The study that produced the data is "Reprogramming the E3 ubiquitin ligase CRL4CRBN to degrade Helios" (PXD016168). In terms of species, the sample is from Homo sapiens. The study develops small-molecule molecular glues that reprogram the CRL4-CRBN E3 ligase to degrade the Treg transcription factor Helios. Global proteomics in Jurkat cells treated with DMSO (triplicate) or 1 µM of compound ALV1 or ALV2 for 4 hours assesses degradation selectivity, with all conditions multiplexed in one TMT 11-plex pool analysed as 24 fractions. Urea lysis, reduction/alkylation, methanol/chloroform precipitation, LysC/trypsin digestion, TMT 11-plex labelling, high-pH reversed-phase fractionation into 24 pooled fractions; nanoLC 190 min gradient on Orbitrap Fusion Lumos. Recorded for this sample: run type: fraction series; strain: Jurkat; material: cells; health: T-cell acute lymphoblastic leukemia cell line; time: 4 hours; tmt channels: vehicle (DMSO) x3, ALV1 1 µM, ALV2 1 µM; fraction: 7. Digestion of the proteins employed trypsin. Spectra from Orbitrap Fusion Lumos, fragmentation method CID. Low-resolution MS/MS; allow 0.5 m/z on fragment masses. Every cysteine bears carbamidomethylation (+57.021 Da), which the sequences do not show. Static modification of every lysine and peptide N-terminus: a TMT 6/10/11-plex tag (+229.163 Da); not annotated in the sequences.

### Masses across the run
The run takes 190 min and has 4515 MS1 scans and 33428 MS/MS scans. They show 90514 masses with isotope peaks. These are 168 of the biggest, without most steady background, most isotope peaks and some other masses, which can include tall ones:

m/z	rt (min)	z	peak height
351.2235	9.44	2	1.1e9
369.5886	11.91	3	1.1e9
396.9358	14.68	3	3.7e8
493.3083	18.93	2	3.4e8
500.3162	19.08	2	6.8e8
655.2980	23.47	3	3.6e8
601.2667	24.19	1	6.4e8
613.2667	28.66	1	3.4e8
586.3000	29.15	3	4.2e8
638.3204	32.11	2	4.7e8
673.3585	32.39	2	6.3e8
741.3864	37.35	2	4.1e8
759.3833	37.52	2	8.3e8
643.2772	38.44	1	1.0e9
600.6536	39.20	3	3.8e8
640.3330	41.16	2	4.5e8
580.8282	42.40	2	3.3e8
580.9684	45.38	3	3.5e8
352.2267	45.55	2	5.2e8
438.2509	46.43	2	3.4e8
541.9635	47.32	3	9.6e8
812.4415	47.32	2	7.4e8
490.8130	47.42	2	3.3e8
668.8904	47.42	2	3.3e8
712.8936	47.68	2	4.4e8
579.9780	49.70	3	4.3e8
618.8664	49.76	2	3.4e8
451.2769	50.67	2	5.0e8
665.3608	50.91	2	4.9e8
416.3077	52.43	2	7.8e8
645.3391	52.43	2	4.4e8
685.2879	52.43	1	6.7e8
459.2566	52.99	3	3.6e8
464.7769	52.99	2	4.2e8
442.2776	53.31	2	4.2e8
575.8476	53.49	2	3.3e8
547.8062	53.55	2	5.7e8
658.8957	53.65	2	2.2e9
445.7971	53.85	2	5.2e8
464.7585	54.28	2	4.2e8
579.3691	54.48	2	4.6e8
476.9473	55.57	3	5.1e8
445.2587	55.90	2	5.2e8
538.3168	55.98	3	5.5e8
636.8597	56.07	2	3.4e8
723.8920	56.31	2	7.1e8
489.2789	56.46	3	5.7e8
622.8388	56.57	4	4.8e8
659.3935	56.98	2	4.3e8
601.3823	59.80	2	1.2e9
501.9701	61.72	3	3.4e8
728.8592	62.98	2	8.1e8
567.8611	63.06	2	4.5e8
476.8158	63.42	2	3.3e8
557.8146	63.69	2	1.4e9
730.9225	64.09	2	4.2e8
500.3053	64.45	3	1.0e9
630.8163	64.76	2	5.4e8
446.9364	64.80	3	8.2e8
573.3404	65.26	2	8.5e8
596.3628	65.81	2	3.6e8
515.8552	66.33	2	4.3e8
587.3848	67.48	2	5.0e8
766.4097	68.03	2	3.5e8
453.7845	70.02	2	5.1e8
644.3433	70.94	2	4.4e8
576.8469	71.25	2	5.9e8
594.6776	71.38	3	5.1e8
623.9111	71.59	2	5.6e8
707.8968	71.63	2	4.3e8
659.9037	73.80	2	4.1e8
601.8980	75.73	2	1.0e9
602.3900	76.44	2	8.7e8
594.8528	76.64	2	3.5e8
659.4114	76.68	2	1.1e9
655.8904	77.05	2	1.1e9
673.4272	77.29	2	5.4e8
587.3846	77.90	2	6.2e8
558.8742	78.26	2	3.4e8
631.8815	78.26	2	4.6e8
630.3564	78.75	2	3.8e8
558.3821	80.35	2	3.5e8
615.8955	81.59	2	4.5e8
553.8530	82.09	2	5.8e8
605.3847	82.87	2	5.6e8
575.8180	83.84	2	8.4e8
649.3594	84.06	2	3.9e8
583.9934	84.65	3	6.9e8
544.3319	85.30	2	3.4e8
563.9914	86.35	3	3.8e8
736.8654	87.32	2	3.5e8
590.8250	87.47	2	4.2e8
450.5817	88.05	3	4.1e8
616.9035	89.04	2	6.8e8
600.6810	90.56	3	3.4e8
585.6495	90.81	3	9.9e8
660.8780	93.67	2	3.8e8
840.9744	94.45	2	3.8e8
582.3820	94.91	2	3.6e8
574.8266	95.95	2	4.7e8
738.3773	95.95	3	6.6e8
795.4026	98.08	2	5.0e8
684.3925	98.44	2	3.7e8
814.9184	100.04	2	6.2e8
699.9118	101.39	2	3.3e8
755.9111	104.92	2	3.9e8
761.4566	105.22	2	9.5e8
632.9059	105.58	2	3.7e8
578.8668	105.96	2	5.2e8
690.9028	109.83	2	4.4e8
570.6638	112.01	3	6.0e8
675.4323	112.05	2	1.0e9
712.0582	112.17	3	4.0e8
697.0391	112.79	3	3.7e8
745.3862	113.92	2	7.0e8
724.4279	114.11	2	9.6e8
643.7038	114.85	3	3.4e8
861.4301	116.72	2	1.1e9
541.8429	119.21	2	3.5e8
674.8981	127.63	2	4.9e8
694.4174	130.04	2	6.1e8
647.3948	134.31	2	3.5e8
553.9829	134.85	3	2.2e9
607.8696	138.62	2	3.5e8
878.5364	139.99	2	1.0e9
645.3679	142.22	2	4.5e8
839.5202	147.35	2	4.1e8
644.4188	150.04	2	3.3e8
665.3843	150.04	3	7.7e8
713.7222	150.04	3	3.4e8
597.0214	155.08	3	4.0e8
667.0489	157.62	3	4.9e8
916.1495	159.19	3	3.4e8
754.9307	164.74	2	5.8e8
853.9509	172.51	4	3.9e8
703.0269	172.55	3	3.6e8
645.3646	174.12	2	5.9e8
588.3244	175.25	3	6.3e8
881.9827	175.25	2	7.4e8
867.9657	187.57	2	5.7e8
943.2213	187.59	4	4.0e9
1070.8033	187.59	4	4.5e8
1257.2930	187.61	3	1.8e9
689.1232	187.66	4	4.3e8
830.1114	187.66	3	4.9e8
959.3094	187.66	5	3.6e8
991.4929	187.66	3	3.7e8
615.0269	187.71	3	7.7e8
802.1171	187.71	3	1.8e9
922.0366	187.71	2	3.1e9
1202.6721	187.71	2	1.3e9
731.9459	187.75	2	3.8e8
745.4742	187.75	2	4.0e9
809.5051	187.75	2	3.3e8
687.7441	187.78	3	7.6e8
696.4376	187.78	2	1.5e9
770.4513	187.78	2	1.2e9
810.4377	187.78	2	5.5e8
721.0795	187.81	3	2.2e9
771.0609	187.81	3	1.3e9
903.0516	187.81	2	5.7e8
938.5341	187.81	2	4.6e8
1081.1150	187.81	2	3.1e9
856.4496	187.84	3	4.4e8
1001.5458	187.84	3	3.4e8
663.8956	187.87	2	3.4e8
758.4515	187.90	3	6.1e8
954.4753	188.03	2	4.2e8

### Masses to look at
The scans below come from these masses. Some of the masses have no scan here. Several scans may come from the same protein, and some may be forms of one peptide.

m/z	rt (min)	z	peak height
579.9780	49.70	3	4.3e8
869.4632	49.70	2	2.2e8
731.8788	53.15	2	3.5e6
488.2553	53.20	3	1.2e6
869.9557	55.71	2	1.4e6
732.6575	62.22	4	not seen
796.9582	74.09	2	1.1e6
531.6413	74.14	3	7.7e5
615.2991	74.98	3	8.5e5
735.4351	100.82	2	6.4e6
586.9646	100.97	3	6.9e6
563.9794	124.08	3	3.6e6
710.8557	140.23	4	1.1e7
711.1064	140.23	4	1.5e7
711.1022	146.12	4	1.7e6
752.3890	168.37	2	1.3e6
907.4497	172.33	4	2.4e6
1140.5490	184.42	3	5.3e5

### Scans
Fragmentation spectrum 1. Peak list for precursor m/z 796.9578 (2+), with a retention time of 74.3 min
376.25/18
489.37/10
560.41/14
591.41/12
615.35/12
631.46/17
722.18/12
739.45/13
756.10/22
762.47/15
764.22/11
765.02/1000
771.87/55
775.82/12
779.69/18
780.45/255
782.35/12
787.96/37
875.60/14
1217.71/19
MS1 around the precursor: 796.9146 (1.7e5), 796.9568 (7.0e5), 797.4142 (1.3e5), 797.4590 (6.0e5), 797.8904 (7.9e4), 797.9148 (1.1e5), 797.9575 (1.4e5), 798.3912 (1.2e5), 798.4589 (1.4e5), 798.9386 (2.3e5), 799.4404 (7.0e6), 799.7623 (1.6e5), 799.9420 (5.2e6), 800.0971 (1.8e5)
Matched peaks:
376.25	y(1)
489.37	y(2)
560.41	y(3)
631.46	y(4)
615.35	b(4)
787.96	parent-H2O^2
Shortlist: {"AGQEM(ox)SLAALK": "90%"}
From: mRNA-decapping enzyme 1A (DCP1A, Q9NPI6)

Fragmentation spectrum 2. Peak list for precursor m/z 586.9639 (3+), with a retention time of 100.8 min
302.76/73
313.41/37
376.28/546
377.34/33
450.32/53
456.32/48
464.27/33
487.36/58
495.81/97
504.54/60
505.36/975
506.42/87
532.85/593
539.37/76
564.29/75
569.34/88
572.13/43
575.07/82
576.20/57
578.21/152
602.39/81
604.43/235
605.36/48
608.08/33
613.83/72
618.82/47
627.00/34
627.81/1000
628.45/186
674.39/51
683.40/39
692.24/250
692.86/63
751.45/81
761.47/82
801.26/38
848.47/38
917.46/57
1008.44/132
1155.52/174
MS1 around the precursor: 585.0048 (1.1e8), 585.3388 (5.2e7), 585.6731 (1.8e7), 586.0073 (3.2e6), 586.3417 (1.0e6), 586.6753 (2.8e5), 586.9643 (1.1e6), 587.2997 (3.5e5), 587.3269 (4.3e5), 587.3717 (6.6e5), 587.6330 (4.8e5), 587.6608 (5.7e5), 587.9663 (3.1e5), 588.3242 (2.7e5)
Matched peaks:
376.28	y(1)
505.36	y(2)
604.43	y(3)
302.76	y(3)^2
751.45	y(4)
456.32	y(5)^2
608.08	y(8)^2
674.39	b(3)
761.47	b(4)
848.47	b(5)
1008.44	b(6)
1155.52	b(7)
578.21	b(7)^2
627.81	b(8)^2
487.36	y(2)-H2O
495.81	b(6)-H2O^2
569.34	b(7)-H2O^2
618.82	b(8)-H2O^2
683.40	b(9)-H2O^2
377.34	y(1)+i
506.42	y(2)+i
605.36	y(3)+i
Shortlist: {"EWESSCFVEK": "99%"}
From: Proteasome activator complex subunit 4 (PSME4, Q14997)

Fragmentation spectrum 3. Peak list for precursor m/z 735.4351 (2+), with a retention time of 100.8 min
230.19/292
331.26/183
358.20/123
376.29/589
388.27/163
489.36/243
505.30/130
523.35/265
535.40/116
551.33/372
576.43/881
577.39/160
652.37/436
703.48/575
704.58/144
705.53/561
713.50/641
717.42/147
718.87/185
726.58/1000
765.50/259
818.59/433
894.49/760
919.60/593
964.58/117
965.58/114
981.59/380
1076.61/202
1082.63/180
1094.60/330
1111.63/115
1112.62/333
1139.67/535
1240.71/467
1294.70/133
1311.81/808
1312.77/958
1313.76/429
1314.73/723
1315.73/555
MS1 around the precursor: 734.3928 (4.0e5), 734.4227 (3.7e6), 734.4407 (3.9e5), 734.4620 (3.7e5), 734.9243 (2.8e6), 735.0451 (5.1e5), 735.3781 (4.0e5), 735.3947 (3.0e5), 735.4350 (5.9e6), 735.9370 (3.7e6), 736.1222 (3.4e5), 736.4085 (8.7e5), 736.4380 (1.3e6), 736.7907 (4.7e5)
Matched peaks:
376.29	y(1)
489.36	y(2)
576.43	y(3)
705.53	y(4)
818.59	y(5)
919.60	y(6)
1082.63	y(7)
1139.67	y(8)
331.26	b(1)
388.27	b(2)
551.33	b(3)
652.37	b(4)
765.50	b(5)
894.49	b(6)
981.59	b(7)
1094.60	b(8)
358.20	y(1)-H2O
1076.61	b(8)-H2O
523.35	a(3)
726.58	parent-H2O^2
577.39	y(3)+i
Shortlist: {"TGYTLESLK": "99%"}
From: Cyclin-A2 (CCNA2, P20248)

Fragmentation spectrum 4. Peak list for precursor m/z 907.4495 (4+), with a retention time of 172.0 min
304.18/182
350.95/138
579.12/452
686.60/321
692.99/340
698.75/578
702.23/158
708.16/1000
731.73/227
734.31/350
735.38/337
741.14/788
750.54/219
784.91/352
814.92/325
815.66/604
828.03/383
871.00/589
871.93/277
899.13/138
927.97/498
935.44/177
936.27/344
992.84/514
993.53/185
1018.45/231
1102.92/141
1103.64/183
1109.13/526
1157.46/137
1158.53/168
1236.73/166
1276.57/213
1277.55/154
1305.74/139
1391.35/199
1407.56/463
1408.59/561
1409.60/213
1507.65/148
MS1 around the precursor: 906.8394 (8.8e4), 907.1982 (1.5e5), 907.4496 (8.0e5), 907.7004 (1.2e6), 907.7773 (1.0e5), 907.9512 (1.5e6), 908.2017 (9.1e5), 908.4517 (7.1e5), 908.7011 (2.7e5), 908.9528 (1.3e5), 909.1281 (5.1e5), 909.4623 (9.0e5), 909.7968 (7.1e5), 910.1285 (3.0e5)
Matched peaks:
304.18	y(2)
734.31	y(6)
1018.45	y(9)
1276.57	y(11)
1407.56	y(12)
350.95	b(2)^2
579.12	b(6)^2
750.54	b(9)^2
814.92	b(10)^2
935.44	b(12)^2
992.84	b(13)^2
708.16	b(14)^3
741.14	b(15)^3
1277.55	y(11)+i
Shortlist: {"LKPLMDVDEEIQNHVMEENGIGEEDER": "99%"}
From: Proteasome activator complex subunit 4 (PSME4, Q14997)

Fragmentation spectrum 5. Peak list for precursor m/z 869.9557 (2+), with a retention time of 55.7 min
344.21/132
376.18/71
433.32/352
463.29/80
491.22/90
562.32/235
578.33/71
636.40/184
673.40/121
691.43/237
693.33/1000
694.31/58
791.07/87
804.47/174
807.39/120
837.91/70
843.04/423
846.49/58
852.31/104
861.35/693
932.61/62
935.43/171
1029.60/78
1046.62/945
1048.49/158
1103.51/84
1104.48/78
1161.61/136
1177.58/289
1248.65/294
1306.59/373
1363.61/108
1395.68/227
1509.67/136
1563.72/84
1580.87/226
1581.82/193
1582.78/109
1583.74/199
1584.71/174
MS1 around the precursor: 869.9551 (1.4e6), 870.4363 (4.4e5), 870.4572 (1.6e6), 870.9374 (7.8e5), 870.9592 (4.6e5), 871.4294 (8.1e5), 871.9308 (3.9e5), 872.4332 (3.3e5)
Matched peaks:
376.18	y(1)
433.32	y(2)
562.32	y(3)
691.43	y(4)
804.47	y(5)
932.61	y(6)
1046.62	y(7)
1161.61	y(8)
1248.65	y(9)
1395.68	y(10)
344.21	b(1)
491.22	b(2)
578.33	b(3)
693.33	b(4)
807.39	b(5)
935.43	b(6)
1048.49	b(7)
1177.58	b(8)
1306.59	b(9)
1363.61	b(10)
673.40	y(4)-H2O
1029.60	y(7)-NH3
463.29	a(2)
861.35	parent-H2O^2
694.31	b(4)+i
Shortlist: {"NFSDNQLQ(deam)EGK": "99%"}
From: Transgelin-2 (TAGLN2, P37802)

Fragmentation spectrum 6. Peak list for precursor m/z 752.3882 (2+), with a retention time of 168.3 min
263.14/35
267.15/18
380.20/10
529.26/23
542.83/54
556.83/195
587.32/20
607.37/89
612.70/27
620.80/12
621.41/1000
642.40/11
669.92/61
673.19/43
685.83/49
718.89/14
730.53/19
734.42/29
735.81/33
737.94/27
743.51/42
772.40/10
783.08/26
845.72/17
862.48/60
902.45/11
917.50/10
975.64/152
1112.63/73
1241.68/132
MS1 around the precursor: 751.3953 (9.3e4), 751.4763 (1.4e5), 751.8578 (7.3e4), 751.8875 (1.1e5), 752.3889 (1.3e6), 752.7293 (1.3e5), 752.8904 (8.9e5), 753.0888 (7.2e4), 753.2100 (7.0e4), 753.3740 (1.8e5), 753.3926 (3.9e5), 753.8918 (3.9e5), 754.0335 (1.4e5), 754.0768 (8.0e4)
Matched peaks:
263.14	y(2)
529.26	y(4)
917.50	y(7)
587.32	b(3)
734.42	b(4)
862.48	b(5)
975.64	b(6)
1112.63	b(7)
556.83	b(7)^2
1241.68	b(8)
621.41	b(8)^2
669.92	b(9)^2
743.51	parent-H2O^2
Shortlist: {"DLEFQLHEPF": "99%"}
From: mRNA-decapping enzyme 1A (DCP1A, Q9NPI6)

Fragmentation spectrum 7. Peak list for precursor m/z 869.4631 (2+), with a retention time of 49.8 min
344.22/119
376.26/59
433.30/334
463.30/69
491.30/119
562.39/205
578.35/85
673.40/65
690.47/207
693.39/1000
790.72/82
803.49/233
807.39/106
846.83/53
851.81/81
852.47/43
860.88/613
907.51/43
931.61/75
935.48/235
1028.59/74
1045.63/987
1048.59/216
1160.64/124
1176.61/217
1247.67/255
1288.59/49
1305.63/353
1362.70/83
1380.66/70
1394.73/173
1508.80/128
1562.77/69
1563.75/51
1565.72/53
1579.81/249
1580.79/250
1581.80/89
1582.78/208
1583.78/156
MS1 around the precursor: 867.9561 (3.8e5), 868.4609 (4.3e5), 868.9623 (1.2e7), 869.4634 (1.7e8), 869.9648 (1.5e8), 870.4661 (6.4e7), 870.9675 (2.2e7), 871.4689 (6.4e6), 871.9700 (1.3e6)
Compared with scan 5, the neutral mass is about 0.99 Da lighter. The peaks in common include that scan's b(3), b(4), b(5), b(6), b(7), y(1), y(2) and y(3).
Matched peaks:
376.26	y(1)
433.30	y(2)
562.39	y(3)
690.47	y(4)
803.49	y(5)
931.61	y(6)
1045.63	y(7)
1160.64	y(8)
1247.67	y(9)
1394.73	y(10)
344.22	b(1)
491.30	b(2)
578.35	b(3)
693.39	b(4)
807.39	b(5)
935.48	b(6)
1048.59	b(7)
1176.61	b(8)
1305.63	b(9)
1362.70	b(10)
673.40	y(4)-NH3
1028.59	y(7)-NH3
1288.59	b(9)-NH3
463.30	a(2)
907.51	a(6)
860.88	parent-H2O^2
Shortlist: {"NFSDNQLQEGK": "99%"}
From: Transgelin-2 (TAGLN2, P37802)

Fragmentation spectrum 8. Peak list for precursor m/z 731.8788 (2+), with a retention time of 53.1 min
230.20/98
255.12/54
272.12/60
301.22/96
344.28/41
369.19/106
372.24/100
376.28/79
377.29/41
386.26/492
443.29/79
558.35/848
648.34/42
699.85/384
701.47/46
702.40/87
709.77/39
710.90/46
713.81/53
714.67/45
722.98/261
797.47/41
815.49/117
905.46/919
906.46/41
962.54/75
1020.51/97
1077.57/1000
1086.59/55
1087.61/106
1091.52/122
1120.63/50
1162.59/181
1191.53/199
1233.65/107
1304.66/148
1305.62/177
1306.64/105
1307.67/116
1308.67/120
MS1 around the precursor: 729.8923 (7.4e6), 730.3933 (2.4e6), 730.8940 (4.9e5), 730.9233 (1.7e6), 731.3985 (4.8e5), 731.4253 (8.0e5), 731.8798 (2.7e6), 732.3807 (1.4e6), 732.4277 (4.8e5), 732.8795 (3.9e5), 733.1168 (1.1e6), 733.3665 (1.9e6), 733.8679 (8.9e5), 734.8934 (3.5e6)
Matched peaks:
272.12	y(2)
386.26	y(3)
648.34	y(5)
905.46	y(8)
1020.51	y(9)
1091.52	y(10)
1162.59	y(11)
301.22	b(1)
372.24	b(2)
443.29	b(3)
558.35	b(4)
702.40	b(6)
815.49	b(7)
962.54	b(8)
1077.57	b(9)
1191.53	b(10)
255.12	y(2)-NH3
369.19	y(3)-NH3
797.47	b(7)-H2O
344.28	a(2)
722.98	parent-H2O^2
906.46	y(8)+i
Shortlist: {"AAADGSLFDNPR": "99%"}
From: ATP-dependent DNA helicase DDX31 (DDX31, Q9H8H2)

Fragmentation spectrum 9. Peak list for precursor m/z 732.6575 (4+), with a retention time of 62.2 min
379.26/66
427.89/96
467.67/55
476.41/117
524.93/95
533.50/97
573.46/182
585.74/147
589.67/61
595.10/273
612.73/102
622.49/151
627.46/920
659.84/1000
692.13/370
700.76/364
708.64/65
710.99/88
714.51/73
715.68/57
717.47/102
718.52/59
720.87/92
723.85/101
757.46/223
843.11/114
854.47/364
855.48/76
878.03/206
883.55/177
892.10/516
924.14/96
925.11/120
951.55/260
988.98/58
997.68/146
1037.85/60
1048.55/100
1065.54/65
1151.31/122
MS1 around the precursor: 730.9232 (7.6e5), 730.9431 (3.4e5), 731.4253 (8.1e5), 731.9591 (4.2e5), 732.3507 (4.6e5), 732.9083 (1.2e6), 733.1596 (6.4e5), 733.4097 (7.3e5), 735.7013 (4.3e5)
Matched peaks:
757.46	y(7)
379.26	y(7)^2
854.47	y(8)
427.89	y(8)^2
951.55	y(9)
1048.55	y(10)
524.93	y(10)^2
573.46	y(11)^2
843.11	y(17)^2
997.68	y(20)^2
1151.31	y(23)^2
622.49	b(10)^2
700.76	b(11)^2
892.10	b(16)^2
659.84	b(18)^3
1037.85	b(19)^2
692.13	b(19)^3
476.41	y(4) or y(9)^2
627.46	b(4) or b(17)^3
855.48	y(8)+i
Shortlist: {"SGPRPPLPPDRPSAGAPPPPPPSTSIR": "90%"}
From: WAS/WASL-interacting protein family member 1 (WIPF1, O43516)

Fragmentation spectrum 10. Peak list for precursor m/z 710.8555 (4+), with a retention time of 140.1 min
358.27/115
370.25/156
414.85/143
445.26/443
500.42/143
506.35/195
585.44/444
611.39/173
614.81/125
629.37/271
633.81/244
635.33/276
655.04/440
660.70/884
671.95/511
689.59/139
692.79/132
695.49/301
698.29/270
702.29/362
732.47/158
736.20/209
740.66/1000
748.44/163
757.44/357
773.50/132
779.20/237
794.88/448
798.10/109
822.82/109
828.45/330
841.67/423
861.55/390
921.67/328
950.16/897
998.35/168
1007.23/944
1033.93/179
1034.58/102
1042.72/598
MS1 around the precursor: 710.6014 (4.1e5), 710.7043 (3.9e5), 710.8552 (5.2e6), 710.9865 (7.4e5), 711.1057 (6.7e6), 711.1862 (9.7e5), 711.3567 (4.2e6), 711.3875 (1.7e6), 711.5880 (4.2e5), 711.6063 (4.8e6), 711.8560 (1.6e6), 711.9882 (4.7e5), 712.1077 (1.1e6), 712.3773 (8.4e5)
Matched peaks:
506.35	y(4)
635.33	y(5)
748.44	y(6)
861.55	y(7)
671.95	y(11)^2
740.66	y(12)^2
798.10	y(13)^2
841.67	y(14)^2
921.67	y(15)^2
950.16	y(16)^2
633.81	y(16)^3
1007.23	y(17)^2
1042.72	y(18)^2
695.49	y(18)^3
358.27	b(1)
445.26	b(2)
629.37	b(4)
757.44	b(5)
414.85	b(6)^2
660.70	b(16)^3
736.20	b(18)^3
779.20	b(19)^3
611.39	b(4)-H2O
Shortlist: {"QSPSQANGCSDHRPIDILEMLSR": "99%"}
From: mRNA-decapping enzyme 1A (DCP1A, Q9NPI6)

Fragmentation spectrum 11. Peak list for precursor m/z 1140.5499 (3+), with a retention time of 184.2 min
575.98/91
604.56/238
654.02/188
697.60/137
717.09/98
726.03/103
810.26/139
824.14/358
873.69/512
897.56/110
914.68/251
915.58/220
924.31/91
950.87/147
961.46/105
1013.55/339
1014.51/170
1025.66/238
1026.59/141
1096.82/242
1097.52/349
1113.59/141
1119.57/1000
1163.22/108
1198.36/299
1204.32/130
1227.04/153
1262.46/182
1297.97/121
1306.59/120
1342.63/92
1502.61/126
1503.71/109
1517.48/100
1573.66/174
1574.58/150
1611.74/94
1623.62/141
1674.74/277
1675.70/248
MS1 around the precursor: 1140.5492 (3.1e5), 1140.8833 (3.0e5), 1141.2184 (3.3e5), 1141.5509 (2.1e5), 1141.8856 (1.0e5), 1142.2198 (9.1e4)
Matched peaks:
897.56	y(7)
1025.66	y(9)
1096.82	y(10)
1342.63	y(12)
1502.61	y(13)
1573.66	y(14)
1674.74	y(15)
1204.32	y(23)^2
914.68	b(6)
1013.55	b(7)
575.98	b(8)^2
604.56	b(9)^2
1306.59	b(10)
654.02	b(10)^2
697.60	b(11)^2
726.03	b(12)^2
824.14	b(14)^2
873.69	b(15)^2
924.31	b(16)^2
1097.52	b(19)^2
1198.36	b(21)^2
1227.04	b(22)^2
1262.46	b(23)^2
1297.97	b(24)^2
1517.48	b(27)^2
1623.62	b(29)^2
950.87	b(17)-H2O^2
1014.51	b(7)+i
1026.59	y(9)+i
1503.71	y(13)+i
1574.58	y(14)+i
1675.70	y(15)+i
Shortlist: {"ESTFGYVHGVSGPVVTACDMAGAAM(ox)YELVR": "90%", "ESTFGYVHGVSGPVVTACDM(ox)AGAAMYELVR": "5%"}
From: V-type proton ATPase catalytic subunit A (ATP6V1A, P38606)

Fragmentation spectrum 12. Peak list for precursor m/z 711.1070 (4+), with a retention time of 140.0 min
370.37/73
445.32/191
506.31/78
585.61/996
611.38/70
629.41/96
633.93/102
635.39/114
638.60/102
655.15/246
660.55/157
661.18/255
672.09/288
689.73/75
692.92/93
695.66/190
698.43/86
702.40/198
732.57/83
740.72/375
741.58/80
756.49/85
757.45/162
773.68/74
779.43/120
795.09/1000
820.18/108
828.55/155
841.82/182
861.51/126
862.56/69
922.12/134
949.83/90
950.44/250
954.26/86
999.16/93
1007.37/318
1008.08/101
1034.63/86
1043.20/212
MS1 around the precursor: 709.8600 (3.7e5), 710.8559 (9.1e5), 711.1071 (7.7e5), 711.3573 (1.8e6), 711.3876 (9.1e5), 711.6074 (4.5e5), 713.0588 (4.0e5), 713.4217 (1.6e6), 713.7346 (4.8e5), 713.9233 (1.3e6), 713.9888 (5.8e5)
Matched peaks:
506.31	y(4)
635.39	y(5)
861.51	y(7)
672.09	y(11)^2
740.72	y(12)^2
841.82	y(14)^2
950.44	y(16)^2
633.93	y(16)^3
1007.37	y(17)^2
695.66	y(18)^3
445.32	b(2)
629.41	b(4)
757.45	b(5)
779.43	b(19)^3
611.38	b(4)-H2O
862.56	y(7)+i
Shortlist: {"QSPSQANGCSDHRPIDILEMLSR selected as M+1": "98%"}
From: mRNA-decapping enzyme 1A (DCP1A, Q9NPI6)

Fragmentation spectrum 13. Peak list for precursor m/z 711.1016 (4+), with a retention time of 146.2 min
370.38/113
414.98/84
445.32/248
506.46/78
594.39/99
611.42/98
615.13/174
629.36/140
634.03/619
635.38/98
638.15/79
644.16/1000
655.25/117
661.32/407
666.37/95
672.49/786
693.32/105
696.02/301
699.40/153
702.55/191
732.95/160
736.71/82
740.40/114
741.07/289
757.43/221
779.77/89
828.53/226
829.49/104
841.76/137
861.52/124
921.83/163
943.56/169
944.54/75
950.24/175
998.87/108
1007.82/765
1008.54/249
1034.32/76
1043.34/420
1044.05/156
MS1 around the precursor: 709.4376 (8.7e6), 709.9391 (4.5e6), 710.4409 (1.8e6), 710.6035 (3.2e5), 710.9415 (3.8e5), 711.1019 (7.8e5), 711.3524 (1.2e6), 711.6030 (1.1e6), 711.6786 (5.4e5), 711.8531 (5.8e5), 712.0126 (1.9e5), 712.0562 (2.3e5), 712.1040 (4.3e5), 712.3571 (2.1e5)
Against scan 10, the neutral mass is about 0.98 Da heavier. Shared peaks include that scan's b(5), y(4), y(5), y(7), y(14)^2, y(15)^2, y(16)^2 and y(16)^3.
Matched peaks:
506.46	y(4)
635.38	y(5)
861.52	y(7)
841.76	y(14)^2
921.83	y(15)^2
950.24	y(16)^2
634.03	y(16)^3
1007.82	y(17)^2
1043.34	y(18)^2
696.02	y(18)^3
445.32	b(2)
629.36	b(4)
757.43	b(5)
943.56	b(7)
661.32	b(16)^3
736.71	b(18)^3
611.42	b(4)-H2O
740.40	b(5)-NH3 or y(12)^2
828.53	b(6) or b(13)^2
944.54	b(7)+i
Shortlist: {"QSPSQAN(deam)GCSDHRPIDILEMLSR": "60%", "anything else": "40%"}
From: mRNA-decapping enzyme 1A (DCP1A, Q9NPI6), if the peptide is right

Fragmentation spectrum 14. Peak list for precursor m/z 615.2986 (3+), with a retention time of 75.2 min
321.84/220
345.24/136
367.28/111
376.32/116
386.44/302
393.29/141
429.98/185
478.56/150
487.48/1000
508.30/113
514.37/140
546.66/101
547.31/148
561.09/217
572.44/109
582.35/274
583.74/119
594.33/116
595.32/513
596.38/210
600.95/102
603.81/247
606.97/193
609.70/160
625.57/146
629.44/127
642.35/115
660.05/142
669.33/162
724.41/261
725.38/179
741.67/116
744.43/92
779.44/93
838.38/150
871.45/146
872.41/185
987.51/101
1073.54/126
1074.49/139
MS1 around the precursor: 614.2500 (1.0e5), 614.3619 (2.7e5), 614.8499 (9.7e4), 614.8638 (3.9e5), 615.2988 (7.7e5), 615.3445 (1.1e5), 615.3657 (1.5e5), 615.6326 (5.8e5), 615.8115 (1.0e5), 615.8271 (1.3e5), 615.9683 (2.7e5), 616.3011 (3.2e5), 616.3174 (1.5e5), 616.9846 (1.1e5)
Matched peaks:
345.24	y(3)
508.30	y(4)
595.32	y(5)
724.41	y(6)
871.45	y(7)
1073.54	y(9)
367.28	b(1)
514.37	b(2)
642.35	b(3)
321.84	b(3)^2
386.44	b(4)^2
429.98	b(5)^2
487.48	b(6)^2
561.09	b(7)^2
625.57	b(8)^2
660.05	b(9)-H2O^2
596.38	y(5)+i
Shortlist: {"HFQESDFESYGIR": "99%"}
From: DNA transposase THAP9 (THAP9, Q9H5L6)

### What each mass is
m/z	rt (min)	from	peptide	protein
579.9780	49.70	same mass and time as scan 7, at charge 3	NFSDNQLQEGK	TAGLN2
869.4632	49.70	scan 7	NFSDNQLQEGK	TAGLN2
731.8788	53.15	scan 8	AAADGSLFDNPR	DDX31
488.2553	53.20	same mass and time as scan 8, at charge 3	AAADGSLFDNPR	DDX31
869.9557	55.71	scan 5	NFSDNQLQ(deam)EGK	TAGLN2
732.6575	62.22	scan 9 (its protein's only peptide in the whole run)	SGPRPPLPPDRPSAGAPPPPPPSTSIR	WIPF1 (rests on one peptide)
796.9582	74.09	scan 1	AGQEM(ox)SLAALK	DCP1A
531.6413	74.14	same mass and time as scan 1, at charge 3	AGQEM(ox)SLAALK	DCP1A
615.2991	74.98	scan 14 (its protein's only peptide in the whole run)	HFQESDFESYGIR	THAP9 (rests on one peptide)
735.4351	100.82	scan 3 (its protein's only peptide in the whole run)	TGYTLESLK	CCNA2 (rests on one peptide)
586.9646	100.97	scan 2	EWESSCFVEK	PSME4
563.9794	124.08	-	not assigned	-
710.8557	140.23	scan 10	QSPSQANGCSDHRPIDILEMLSR	DCP1A
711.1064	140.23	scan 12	QSPSQANGCSDHRPIDILEMLSR selected as M+1	DCP1A
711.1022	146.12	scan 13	QSPSQAN(deam)GCSDHRPIDILEMLSR (uncertain)	DCP1A, if the peptide is right
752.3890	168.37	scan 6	DLEFQLHEPF	DCP1A
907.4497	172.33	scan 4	LKPLMDVDEEIQNHVMEENGIGEEDER	PSME4
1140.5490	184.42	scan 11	ESTFGYVHGVSGPVVTACDMAGAAM(ox)YELVR (site uncertain)	ATP6V1A

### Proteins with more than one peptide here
- Scans 1, 6, 10 and 12: 3 peptides of mRNA-decapping enzyme 1A (DCP1A, Q9NPI6). These scans cover residues 7-17, 85-94 and 141-163 of its 582 residues. Scan 13 may belong here too.
- Scans 2 and 4: 2 peptides of Proteasome activator complex subunit 4 (PSME4, Q14997). These scans cover residues 1262-1271 and 1541-1567 of its 1843 residues.